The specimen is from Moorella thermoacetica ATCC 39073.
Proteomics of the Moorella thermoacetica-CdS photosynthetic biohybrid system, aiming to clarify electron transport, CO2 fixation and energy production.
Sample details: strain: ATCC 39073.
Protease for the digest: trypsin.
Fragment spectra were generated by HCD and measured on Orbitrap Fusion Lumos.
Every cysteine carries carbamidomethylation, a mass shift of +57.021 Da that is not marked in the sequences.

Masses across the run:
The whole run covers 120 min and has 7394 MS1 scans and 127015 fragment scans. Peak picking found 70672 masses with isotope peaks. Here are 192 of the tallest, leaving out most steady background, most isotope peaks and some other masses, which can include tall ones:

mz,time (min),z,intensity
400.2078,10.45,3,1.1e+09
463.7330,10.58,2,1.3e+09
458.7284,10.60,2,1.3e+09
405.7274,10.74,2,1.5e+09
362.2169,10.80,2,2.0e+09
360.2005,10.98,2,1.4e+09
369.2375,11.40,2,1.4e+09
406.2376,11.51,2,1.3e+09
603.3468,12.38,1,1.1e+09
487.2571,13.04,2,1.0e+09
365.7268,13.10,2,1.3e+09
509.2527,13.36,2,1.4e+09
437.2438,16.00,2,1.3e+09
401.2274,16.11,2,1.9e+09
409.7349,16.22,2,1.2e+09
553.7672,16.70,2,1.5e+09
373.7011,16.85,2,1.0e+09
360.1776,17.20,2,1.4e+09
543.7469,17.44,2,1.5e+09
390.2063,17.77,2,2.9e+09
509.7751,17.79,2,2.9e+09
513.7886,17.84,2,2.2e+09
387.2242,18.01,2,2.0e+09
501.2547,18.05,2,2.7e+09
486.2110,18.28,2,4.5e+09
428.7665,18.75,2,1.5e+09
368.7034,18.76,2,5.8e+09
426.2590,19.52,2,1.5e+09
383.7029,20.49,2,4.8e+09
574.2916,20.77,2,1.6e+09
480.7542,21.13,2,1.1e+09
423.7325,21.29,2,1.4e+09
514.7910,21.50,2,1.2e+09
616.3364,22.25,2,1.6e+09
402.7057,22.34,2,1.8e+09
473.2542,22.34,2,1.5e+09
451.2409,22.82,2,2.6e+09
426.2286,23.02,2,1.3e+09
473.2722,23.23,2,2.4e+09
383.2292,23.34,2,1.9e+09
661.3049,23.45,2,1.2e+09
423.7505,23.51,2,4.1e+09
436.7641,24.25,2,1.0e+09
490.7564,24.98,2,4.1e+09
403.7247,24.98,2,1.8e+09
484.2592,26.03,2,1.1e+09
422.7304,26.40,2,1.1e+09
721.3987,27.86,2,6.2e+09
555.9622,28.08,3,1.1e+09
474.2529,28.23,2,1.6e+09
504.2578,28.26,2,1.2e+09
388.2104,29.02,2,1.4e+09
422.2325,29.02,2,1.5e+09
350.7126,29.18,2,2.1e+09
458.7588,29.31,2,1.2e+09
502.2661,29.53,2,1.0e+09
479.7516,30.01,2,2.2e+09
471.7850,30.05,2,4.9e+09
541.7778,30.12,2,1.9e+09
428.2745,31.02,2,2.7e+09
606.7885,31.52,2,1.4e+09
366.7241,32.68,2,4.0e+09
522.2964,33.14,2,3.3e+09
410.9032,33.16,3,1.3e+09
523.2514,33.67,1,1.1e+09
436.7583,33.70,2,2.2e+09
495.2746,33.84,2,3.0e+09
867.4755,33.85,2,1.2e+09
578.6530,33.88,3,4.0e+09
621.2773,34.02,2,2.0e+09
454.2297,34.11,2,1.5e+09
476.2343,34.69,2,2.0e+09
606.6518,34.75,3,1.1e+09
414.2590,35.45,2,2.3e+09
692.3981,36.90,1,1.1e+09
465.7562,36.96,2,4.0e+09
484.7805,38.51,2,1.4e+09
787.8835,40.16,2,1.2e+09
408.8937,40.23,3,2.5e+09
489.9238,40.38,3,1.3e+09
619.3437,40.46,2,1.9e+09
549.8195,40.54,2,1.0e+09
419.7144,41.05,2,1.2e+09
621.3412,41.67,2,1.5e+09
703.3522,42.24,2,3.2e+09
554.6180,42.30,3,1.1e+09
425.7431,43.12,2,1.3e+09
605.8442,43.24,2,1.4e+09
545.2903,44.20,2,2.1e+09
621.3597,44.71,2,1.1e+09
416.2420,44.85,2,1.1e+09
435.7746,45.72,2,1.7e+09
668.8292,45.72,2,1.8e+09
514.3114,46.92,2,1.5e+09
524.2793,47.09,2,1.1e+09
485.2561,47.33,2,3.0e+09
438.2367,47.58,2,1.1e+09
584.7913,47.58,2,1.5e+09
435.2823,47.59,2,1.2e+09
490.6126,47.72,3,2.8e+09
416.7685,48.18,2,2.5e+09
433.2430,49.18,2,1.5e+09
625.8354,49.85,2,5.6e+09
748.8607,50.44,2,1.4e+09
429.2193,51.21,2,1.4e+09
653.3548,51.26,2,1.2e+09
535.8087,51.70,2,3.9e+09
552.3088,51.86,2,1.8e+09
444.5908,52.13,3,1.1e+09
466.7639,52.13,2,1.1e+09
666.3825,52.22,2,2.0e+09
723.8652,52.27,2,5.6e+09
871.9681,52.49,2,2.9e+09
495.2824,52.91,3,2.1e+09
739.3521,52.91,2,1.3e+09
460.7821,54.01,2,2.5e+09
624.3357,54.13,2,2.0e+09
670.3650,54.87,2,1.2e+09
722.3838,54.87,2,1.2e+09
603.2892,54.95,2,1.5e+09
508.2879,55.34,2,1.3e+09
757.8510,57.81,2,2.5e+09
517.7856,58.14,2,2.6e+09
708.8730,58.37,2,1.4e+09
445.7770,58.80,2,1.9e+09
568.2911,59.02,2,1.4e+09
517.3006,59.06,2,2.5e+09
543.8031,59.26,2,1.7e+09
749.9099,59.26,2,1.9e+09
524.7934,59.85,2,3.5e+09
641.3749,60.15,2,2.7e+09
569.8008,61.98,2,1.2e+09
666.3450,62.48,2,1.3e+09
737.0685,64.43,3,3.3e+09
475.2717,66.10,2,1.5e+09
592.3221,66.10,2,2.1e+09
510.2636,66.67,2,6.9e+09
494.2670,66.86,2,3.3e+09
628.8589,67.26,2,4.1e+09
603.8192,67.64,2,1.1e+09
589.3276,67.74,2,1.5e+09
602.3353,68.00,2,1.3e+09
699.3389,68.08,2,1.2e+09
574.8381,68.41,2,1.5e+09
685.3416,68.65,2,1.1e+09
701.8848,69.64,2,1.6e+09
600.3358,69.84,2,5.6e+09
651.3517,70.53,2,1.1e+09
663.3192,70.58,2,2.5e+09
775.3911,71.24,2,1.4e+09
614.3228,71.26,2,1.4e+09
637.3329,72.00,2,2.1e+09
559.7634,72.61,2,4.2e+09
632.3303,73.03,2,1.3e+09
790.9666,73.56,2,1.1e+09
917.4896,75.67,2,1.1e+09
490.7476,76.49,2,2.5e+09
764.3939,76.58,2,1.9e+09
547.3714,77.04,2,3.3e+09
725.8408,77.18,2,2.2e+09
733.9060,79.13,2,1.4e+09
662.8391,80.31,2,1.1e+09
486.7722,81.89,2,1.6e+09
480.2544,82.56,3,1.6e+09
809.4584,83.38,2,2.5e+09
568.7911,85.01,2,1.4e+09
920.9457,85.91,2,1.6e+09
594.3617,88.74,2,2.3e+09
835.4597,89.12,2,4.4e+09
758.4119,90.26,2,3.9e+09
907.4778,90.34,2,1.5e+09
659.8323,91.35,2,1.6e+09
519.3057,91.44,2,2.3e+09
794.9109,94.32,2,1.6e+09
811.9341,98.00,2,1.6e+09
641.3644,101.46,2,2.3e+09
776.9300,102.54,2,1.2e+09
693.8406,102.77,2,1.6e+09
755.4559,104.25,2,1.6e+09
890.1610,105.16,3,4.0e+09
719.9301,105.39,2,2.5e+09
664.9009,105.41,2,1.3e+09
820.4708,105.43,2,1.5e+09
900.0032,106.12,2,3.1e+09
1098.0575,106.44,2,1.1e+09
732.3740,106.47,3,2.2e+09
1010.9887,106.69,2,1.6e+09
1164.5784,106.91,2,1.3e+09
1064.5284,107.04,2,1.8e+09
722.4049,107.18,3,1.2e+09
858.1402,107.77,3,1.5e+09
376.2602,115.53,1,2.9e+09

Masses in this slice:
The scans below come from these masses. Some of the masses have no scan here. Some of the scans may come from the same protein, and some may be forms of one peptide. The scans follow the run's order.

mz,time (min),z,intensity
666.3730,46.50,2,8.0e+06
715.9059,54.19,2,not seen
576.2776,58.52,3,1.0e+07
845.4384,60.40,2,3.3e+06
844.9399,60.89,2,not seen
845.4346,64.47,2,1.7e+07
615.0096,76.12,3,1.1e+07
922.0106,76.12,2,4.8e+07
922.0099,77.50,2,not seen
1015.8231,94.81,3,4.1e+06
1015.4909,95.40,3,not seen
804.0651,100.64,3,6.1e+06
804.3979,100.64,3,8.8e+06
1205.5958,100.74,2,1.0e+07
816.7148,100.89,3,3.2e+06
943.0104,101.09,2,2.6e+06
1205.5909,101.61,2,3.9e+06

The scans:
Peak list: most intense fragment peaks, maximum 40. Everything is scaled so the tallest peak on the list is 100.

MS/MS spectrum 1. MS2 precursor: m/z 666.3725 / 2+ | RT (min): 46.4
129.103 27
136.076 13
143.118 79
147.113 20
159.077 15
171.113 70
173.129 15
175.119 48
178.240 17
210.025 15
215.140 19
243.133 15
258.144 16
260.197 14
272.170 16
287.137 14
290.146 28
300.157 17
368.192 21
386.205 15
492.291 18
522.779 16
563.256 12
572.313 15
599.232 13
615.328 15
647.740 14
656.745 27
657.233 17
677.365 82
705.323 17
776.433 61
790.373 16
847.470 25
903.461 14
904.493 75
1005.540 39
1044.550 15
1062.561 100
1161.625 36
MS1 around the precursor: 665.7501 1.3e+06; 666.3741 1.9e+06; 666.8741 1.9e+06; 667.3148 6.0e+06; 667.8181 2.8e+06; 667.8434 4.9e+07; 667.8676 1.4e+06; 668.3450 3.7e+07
Peptide: AVVGTGAVGQTMLK, very high
From: Aspartate-semialdehyde dehydrogenase (asd, Q2RJK9)
Peaks accounted for: 129.103 -> y1-H2O+; 143.118 -> a2+; 147.113 -> y1+; 159.077 -> int(GT); 171.113 -> b2+; 258.144 -> int(VGT); 260.197 -> y2+; 287.137 -> int(GQT); 386.205 -> int(VGQT); 522.779 -> y11-H2O++; 572.313 -> y12-H2O++; 677.365 -> y6+; 776.433 -> y7+; 847.470 -> y8+; 904.493 -> y9+; 1005.540 -> y10+; 1044.550 -> y11-H2O+; 1062.561 -> y11+; 1161.625 -> y12+

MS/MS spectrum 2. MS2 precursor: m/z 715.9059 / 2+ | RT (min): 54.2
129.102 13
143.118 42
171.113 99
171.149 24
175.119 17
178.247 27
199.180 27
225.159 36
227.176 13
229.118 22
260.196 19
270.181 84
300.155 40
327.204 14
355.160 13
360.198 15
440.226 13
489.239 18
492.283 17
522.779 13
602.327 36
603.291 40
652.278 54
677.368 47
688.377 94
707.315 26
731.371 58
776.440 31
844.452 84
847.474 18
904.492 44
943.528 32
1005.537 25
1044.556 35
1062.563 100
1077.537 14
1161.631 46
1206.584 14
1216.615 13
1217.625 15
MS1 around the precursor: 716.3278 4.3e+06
Against scan 1, the neutral mass is about 99.07 Da heavier. Shared peaks include scan 1's y2+, y6+, y7+, y8+, y9+, y10+, y11+ and y12+. Shifted by that mass: scan 1's b2+ to 270.181 (b3+ here).
Peptide: VAVVGTGAVGQTMLK, very high
From: Aspartate-semialdehyde dehydrogenase (asd, Q2RJK9)
Peaks accounted for: 129.102 -> y1-H2O+; 143.118 -> a2+; 171.113 -> b2+; 260.196 -> y2+; 270.181 -> b3+; 327.204 -> int(AVVG); 492.283 -> y4+; 522.779 -> y11-H2O++; 602.327 -> y5-H2O+; 677.368 -> y6+; 776.440 -> y7+; 847.474 -> y8+; 904.492 -> y9+; 1005.537 -> y10+; 1044.556 -> y11-H2O+; 1062.563 -> y11+; 1161.631 -> y12+

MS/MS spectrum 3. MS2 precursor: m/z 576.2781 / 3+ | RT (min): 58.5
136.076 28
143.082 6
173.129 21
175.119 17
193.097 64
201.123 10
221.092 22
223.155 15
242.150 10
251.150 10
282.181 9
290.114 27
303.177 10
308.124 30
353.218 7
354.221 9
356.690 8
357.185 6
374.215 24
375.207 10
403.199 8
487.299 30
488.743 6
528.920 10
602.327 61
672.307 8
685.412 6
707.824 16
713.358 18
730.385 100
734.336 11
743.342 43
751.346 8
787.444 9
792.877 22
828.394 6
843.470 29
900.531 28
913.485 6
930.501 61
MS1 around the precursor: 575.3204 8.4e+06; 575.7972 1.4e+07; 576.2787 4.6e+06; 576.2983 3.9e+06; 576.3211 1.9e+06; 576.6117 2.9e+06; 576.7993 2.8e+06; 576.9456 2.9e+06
Peptide: AAVAAGAVVIDNSNNFR + a calcium ion in place of two protons (+37.947 Da) (site open), low
From: Aspartate-semialdehyde dehydrogenase (asd, Q2RJK9), if the peptide is right
Peaks accounted for: 143.082 -> b2+; 175.119 -> y1+; 242.150 -> b3+; 528.920 -> y15+++; 672.307 -> y12++; 707.824 -> y13++; 743.342 -> y14++; 751.346 -> y6+; 792.877 -> y15++; 828.394 -> y16++

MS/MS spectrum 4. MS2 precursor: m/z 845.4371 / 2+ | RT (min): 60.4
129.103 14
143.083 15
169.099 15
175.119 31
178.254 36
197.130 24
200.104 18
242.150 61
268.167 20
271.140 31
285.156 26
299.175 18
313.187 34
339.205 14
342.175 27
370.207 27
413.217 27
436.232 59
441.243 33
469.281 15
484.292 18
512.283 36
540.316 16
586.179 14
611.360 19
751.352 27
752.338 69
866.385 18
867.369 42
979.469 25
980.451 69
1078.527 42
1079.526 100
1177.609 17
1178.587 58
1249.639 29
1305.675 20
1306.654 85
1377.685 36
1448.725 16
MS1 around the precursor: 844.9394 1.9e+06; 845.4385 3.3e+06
Peptide: AAVAAGAVVIDNSN(+0.98)NFR, high or AAVAAGAVVIDN(+0.98)SNNFR, very low
From: Aspartate-semialdehyde dehydrogenase (asd, Q2RJK9)
Peaks accounted for (first sequence): 143.083 -> b2+; 175.119 -> y1+; 200.104 -> int(AAG); 242.150 -> b3+; 271.140 -> int(AAGA); 299.175 -> int(VAAG); 313.187 -> b4+; 436.232 -> y3+; 441.243 -> b6+; 484.292 -> a7+; 512.283 -> b7+; 611.360 -> b8+; 752.338 -> y6+; 867.369 -> y7+; 980.451 -> y8+; 1079.526 -> y9+; 1178.587 -> y10+; 1249.639 -> y11+; 1306.654 -> y12+; 1377.685 -> y13+; 1448.725 -> y14+

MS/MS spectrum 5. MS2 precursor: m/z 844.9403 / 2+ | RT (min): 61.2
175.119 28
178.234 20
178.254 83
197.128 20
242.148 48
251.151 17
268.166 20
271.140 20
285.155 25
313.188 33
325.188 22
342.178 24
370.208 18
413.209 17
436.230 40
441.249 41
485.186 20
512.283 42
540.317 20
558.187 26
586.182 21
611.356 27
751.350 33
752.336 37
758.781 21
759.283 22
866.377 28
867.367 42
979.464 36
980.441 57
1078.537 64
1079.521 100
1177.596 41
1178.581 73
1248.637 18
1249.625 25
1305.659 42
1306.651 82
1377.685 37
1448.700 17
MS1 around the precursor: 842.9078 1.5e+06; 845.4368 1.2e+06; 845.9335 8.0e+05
Relative to scan 4, this peptide measures about 0.99 Da lighter. Shared peaks include scan 4's b3+, b4+, b6+, b7+, b8+, y1+ and y3+. Moved by the same mass: scan 4's y6+ to 751.350, y7+ to 866.377, y8+ to 979.464, y9+ to 1078.537, y10+ to 1177.596.
Peptide: AAVAAGAVVIDNSNNFR, very high
From: Aspartate-semialdehyde dehydrogenase (asd, Q2RJK9)
Peaks accounted for: 175.119 -> y1+; 242.148 -> b3+; 271.140 -> int(AAGA); 313.188 -> b4+; 436.230 -> y3+; 441.249 -> b6+; 512.283 -> b7+; 611.356 -> b8+; 751.350 -> y6+; 866.377 -> y7+; 979.464 -> y8+; 1078.537 -> y9+; 1177.596 -> y10+; 1248.637 -> y11+; 1305.659 -> y12+

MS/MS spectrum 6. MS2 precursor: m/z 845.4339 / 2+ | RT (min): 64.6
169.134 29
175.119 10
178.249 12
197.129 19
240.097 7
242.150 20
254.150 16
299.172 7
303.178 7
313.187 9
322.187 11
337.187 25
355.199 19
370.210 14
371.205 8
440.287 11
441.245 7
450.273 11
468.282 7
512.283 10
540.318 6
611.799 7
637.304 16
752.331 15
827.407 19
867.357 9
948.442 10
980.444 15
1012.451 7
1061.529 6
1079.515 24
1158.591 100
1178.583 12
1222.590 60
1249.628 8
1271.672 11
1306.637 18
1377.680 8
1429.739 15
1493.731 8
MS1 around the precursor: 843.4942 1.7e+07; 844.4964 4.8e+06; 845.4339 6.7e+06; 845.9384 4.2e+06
Same precursor as scan 4, but 4 min later. A modification may sit on another residue here, which would move the fragments between the two sites. Shared peaks include scan 4's y1+, y6+, y7+, y8+, y9+, y10+, y12+ and y13+.
Peptide: AAVAAGAVVIDN(+0.98)SNNFR, high
From: Aspartate-semialdehyde dehydrogenase (asd, Q2RJK9)
Peaks accounted for: 175.119 -> y1+; 242.150 -> b3+; 299.172 -> int(VAAG); 313.187 -> b4+; 322.187 -> y2+; 441.245 -> b6+; 512.283 -> b7+; 637.304 -> y5+; 752.331 -> y6+; 867.357 -> y7+; 980.444 -> y8+; 1079.515 -> y9+; 1178.583 -> y10+; 1306.637 -> y12+; 1377.680 -> y13+

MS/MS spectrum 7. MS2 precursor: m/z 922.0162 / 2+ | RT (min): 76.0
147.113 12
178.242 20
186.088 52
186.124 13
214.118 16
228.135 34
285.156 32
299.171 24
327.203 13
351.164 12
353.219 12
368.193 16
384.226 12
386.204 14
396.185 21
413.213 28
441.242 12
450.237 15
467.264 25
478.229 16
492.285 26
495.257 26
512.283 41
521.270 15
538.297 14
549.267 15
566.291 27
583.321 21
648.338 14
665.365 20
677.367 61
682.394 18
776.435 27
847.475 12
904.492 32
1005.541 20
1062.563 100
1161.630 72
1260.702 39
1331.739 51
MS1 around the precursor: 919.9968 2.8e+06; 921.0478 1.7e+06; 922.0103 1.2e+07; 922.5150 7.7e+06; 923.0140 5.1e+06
Against scan 2, this peptide measures about 412.22 Da heavier. Shared peaks include scan 2's y4+, y6+, y7+, y8+, y9+, y10+, y11+ and y12+. Moved by the same mass: that scan's b2+ to 583.321 (b6+ here), b3+ to 682.394 (b7+ here).
Peptide: ANLNVAVVGTGAVGQTMLK, high
From: Aspartate-semialdehyde dehydrogenase (asd, Q2RJK9)
Peaks accounted for: 147.113 -> y1+; 186.088 -> b2+; 186.124 -> int(NV-CO); 214.118 -> int(NV); 228.135 -> int(NL); 285.156 -> int(NVA); 299.171 -> b3+; 327.203 -> int(LNV); 384.226 -> int(NVAV); 386.204 -> int(VGQT); 396.185 -> b4-NH3+; 413.213 -> b4+; 492.285 -> y4+; 495.257 -> b5-NH3+; 512.283 -> b5+; 566.291 -> b6-NH3+; 583.321 -> b6+; 665.365 -> b7-NH3+; 677.367 -> y6+; 682.394 -> b7+; 776.435 -> y7+; 847.475 -> y8+; 904.492 -> y9+; 1005.541 -> y10+; 1062.563 -> y11+; 1161.630 -> y12+; 1260.702 -> y13+; 1331.739 -> y14+

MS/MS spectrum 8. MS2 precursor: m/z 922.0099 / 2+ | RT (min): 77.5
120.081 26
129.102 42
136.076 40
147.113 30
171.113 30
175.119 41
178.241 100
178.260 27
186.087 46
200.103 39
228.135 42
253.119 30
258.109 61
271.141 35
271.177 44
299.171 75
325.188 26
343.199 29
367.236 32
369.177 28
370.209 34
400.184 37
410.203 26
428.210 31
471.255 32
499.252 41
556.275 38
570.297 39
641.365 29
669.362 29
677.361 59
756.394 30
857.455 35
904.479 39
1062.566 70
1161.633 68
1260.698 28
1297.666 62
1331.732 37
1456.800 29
Same precursor as scan 7, but 2 min later. Recurring here: scan 7's b2+, b3+, y1+, y6+, y11+, y12+, y13+ and y14+.
Peptide: ANLNVAVVGTGAVGQTMLK, very high
From: Aspartate-semialdehyde dehydrogenase (asd, Q2RJK9)
Peaks accounted for: 129.102 -> y1-H2O+; 147.113 -> y1+; 186.087 -> b2+; 228.135 -> int(GAV); 271.177 -> a3+; 299.171 -> b3+; 677.361 -> y6+; 1062.566 -> y11+; 1161.633 -> y12+; 1260.698 -> y13+; 1331.732 -> y14+

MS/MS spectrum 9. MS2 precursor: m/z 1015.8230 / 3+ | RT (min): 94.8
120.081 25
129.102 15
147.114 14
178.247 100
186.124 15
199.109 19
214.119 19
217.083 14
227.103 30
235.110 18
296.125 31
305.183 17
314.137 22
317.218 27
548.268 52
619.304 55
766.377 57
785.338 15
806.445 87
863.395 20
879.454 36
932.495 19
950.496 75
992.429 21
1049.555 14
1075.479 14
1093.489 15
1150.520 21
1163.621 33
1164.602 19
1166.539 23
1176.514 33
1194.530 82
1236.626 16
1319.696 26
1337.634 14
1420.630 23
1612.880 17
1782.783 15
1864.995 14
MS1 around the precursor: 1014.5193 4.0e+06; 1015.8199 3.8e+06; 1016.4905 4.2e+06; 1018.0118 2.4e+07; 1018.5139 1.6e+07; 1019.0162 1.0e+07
Peptide: GEEYRVEETTPESFAGVNVALFAGGEASK picked at isotope +1, very high
From: Aspartate-semialdehyde dehydrogenase (asd, Q2RJK9)
Peaks accounted for: 120.081 -> imm F; 129.102 -> y1-H2O+; 147.114 -> y1+; 186.124 -> int(VN-CO); 199.109 -> int(TP); 214.119 -> int(VN); 217.083 -> int(ES); 227.103 -> int(PE); 235.110 -> int(SF); 296.125 -> int(PES-H2O); 305.183 -> y3+; 314.137 -> int(PES); 548.268 -> y6+; 619.304 -> y7+; 766.377 -> y8+; 863.395 -> b7+; 879.454 -> y9+; 932.495 -> y10-H2O+; 950.496 -> y10+; 992.429 -> b8+; 1049.555 -> y11+; 1075.479 -> b9-H2O+; 1093.489 -> b9+; 1163.621 -> y12+; 1166.539 -> a10+; 1176.514 -> b10-H2O+; 1194.530 -> b10+; 1319.696 -> y14+; 1420.630 -> b12+; 1782.783 -> b16+

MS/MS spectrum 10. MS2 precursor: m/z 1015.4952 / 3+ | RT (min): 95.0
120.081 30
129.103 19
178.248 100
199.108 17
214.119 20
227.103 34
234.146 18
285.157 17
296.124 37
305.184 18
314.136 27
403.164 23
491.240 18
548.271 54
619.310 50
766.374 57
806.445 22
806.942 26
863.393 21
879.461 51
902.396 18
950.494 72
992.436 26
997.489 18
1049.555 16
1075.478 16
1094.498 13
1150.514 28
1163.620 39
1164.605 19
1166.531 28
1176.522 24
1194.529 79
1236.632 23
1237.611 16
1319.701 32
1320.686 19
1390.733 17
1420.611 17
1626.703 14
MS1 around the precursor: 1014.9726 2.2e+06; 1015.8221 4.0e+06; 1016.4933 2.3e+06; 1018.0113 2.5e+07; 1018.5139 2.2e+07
Peptide: GEEYRVEETTPESFAGVNVALFAGGEASK, high
From: Aspartate-semialdehyde dehydrogenase (asd, Q2RJK9)
Peaks accounted for: 120.081 -> imm F; 129.103 -> y1-H2O+; 199.108 -> int(TP); 214.119 -> int(VN); 227.103 -> int(PE); 234.146 -> y2+; 285.157 -> int(NVA); 296.124 -> int(PES-H2O); 305.184 -> y3+; 314.136 -> int(PES); 491.240 -> y5+; 548.271 -> y6+; 619.310 -> y7+; 766.374 -> y8+; 863.393 -> b7+; 879.461 -> y9+; 950.494 -> y10+; 992.436 -> b8+; 1049.555 -> y11+; 1075.478 -> b9-H2O+; 1163.620 -> y12+; 1166.531 -> a10+; 1176.522 -> b10-H2O+; 1194.529 -> b10+; 1319.701 -> y14+; 1390.733 -> y15+; 1420.611 -> b12+

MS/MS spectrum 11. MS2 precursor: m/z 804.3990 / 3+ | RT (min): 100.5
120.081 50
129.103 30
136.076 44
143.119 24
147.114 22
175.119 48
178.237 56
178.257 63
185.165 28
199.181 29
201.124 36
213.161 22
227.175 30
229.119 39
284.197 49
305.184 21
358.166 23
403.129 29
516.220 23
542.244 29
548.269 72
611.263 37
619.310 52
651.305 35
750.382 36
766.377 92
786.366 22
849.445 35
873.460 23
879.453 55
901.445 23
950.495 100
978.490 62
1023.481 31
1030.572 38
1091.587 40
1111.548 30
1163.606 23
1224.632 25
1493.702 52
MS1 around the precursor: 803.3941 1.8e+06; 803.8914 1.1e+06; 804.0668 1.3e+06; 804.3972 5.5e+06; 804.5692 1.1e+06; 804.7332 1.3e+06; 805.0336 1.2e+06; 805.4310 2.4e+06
Peptide: VEETTPESFAGVNVALFAGGEASK picked at isotope +1, high
From: Aspartate-semialdehyde dehydrogenase (asd, Q2RJK9)
Peaks accounted for: 120.081 -> imm F; 129.103 -> y1-H2O+; 147.114 -> y1+; 201.124 -> a2+; 229.119 -> b2+; 284.197 -> int(VAL); 305.184 -> y3+; 358.166 -> b3+; 542.244 -> b5-H2O+; 548.269 -> y6+; 619.310 -> y7+; 766.377 -> y8+; 786.366 -> b7+; 879.453 -> y9+; 950.495 -> y10+; 1163.606 -> y12+

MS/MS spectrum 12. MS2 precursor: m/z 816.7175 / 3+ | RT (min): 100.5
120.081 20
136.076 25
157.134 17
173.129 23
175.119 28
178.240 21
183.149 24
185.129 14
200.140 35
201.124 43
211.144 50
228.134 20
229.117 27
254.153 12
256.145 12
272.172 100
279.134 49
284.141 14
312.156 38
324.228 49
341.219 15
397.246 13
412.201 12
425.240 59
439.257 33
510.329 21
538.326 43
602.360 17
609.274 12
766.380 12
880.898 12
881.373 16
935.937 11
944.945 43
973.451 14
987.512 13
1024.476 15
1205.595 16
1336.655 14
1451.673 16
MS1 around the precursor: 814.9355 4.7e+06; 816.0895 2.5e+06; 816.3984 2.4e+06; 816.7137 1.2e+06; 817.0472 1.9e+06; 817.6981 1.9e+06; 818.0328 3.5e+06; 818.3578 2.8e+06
Peptide: unidentified

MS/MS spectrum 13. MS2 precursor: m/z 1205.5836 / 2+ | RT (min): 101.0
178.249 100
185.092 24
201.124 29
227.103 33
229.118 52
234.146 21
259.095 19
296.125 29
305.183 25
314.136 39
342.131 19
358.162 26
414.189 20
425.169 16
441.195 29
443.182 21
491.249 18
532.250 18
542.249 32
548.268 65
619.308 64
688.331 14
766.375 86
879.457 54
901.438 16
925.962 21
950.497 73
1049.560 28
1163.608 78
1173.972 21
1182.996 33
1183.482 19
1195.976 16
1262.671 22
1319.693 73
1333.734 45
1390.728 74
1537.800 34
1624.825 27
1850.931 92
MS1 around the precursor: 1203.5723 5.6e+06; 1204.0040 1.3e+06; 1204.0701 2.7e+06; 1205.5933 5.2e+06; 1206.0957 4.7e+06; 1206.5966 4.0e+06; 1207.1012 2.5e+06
Against scan 10, the neutral mass is about 634.31 Da lighter. Shared peaks include that scan's y7+, y8+, y9+, y10+, y11+, y12+, y14+ and y15+.
Peptide: VEETTPESFAGVNVALFAGGEASK, high
From: Aspartate-semialdehyde dehydrogenase (asd, Q2RJK9)
Peaks accounted for: 201.124 -> a2+; 227.103 -> int(PE); 229.118 -> b2+; 234.146 -> y2+; 259.095 -> int(EE); 296.125 -> int(PES-H2O); 305.183 -> y3+; 314.136 -> int(PES); 358.162 -> b3+; 441.195 -> b4-H2O+; 491.249 -> y5+; 542.249 -> b5-H2O+; 548.268 -> y6+; 619.308 -> y7+; 766.375 -> y8+; 879.457 -> y9+; 925.962 -> y19++; 950.497 -> y10+; 1049.560 -> y11+; 1163.608 -> y12+; 1262.671 -> y13+; 1319.693 -> y14+; 1390.728 -> y15+; 1537.800 -> y16+; 1624.825 -> y17+; 1850.931 -> y19+

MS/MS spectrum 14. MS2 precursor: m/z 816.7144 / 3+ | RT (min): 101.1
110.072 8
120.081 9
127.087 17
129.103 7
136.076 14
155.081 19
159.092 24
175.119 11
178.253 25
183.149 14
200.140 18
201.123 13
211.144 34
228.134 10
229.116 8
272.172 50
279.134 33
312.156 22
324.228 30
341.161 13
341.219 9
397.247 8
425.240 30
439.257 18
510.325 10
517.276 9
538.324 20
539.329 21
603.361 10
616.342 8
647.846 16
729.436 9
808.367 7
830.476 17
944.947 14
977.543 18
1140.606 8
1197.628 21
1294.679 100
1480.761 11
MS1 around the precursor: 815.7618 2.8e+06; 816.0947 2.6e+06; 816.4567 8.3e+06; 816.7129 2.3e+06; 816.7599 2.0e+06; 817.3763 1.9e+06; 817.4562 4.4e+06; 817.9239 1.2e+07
Peptide: no reliable match

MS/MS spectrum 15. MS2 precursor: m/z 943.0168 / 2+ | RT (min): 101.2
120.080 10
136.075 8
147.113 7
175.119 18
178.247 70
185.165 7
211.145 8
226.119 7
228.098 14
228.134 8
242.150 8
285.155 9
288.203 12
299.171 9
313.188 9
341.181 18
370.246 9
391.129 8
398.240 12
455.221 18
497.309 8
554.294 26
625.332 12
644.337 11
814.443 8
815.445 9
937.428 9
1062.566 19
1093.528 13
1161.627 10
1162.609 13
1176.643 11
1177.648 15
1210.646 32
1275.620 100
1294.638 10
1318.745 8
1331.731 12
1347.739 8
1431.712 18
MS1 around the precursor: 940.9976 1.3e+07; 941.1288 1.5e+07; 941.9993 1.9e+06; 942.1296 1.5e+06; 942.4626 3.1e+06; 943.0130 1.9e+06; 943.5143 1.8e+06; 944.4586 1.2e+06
Compared with scan 7, this peptide measures about 42.00 Da heavier. The peaks in common include that scan's y1+, y11+, y12+ and y14+. Moved by the same mass: that scan's b3+ to 341.181, b4+ to 455.221, b5+ to 554.294, b6+ to 625.332.
Peptide: (+42.01)-ANLNVAVVGTGAVGQTMLK, high
From: Aspartate-semialdehyde dehydrogenase (asd, Q2RJK9)
Peaks accounted for: 147.113 -> y1+; 228.098 -> b2+; 228.134 -> int(GAV); 285.155 -> int(NVA); 313.188 -> a3+; 341.181 -> b3+; 398.240 -> int(LNVA); 455.221 -> b4+; 554.294 -> b5+; 625.332 -> b6+; 1062.566 -> y11+; 1161.627 -> y12+; 1331.731 -> y14+

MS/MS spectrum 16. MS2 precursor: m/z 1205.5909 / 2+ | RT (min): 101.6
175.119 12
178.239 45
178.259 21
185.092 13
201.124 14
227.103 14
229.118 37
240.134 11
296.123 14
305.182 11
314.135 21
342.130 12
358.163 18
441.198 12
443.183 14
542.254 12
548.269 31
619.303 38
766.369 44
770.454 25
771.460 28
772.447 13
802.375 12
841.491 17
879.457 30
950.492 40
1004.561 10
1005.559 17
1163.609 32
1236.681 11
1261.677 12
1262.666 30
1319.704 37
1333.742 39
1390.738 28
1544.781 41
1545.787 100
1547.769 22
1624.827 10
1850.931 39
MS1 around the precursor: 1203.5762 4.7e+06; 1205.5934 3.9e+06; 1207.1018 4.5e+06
Same precursor as scan 13. Shared peaks include scan 13's y9+, y10+, y12+, y13+, y14+, y15+, y17+ and y19+.
Peptide: VEETTPESFAGVNVALFAGGEASK, very high
From: Aspartate-semialdehyde dehydrogenase (asd, Q2RJK9)
Peaks accounted for: 201.124 -> a2+; 227.103 -> int(PE); 229.118 -> b2+; 296.123 -> int(PES-H2O); 305.182 -> y3+; 314.135 -> int(PES); 358.163 -> b3+; 441.198 -> b4-H2O+; 542.254 -> b5-H2O+; 548.269 -> y6+; 619.303 -> y7+; 766.369 -> y8+; 879.457 -> y9+; 950.492 -> y10+; 1163.609 -> y12+; 1262.666 -> y13+; 1319.704 -> y14+; 1390.738 -> y15+; 1624.827 -> y17+; 1850.931 -> y19+

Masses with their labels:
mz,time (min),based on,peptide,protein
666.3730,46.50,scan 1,AVVGTGAVGQTMLK,asd
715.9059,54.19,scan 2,VAVVGTGAVGQTMLK,asd
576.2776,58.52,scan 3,"AAVAAGAVVIDNSNNFR, carrying a calcium ion in place of two protons (+37.947 Da) at an undetermined site (only a guess)","asd, if the peptide is right"
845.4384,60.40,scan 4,AAVAAGAVVIDNSN(+0.98)NFR (site uncertain),asd
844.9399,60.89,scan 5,AAVAAGAVVIDNSNNFR,asd
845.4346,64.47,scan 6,AAVAAGAVVIDN(+0.98)SNNFR,asd
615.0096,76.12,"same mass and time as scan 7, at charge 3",ANLNVAVVGTGAVGQTMLK,asd
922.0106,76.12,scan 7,ANLNVAVVGTGAVGQTMLK,asd
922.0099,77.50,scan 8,ANLNVAVVGTGAVGQTMLK,asd
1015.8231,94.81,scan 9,GEEYRVEETTPESFAGVNVALFAGGEASK picked at isotope +1,asd
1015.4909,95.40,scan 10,GEEYRVEETTPESFAGVNVALFAGGEASK,asd
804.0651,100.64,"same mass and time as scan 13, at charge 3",VEETTPESFAGVNVALFAGGEASK,asd
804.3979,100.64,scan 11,VEETTPESFAGVNVALFAGGEASK picked at isotope +1,asd
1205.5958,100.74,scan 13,VEETTPESFAGVNVALFAGGEASK,asd
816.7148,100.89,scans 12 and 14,unlabelled,-
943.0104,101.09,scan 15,(+42.01)-ANLNVAVVGTGAVGQTMLK,asd
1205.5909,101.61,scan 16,VEETTPESFAGVNVALFAGGEASK,asd

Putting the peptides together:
- Scans 1, 2, 4, 5, 6, 7, 8, 9, 10, 11, 13, 15 and 16: 6 peptides of Aspartate-semialdehyde dehydrogenase (asd, Q2RJK9). These scans cover residues 2-20, 49-77 and 82-98 of its 335 residues. Scan 3 may belong here too.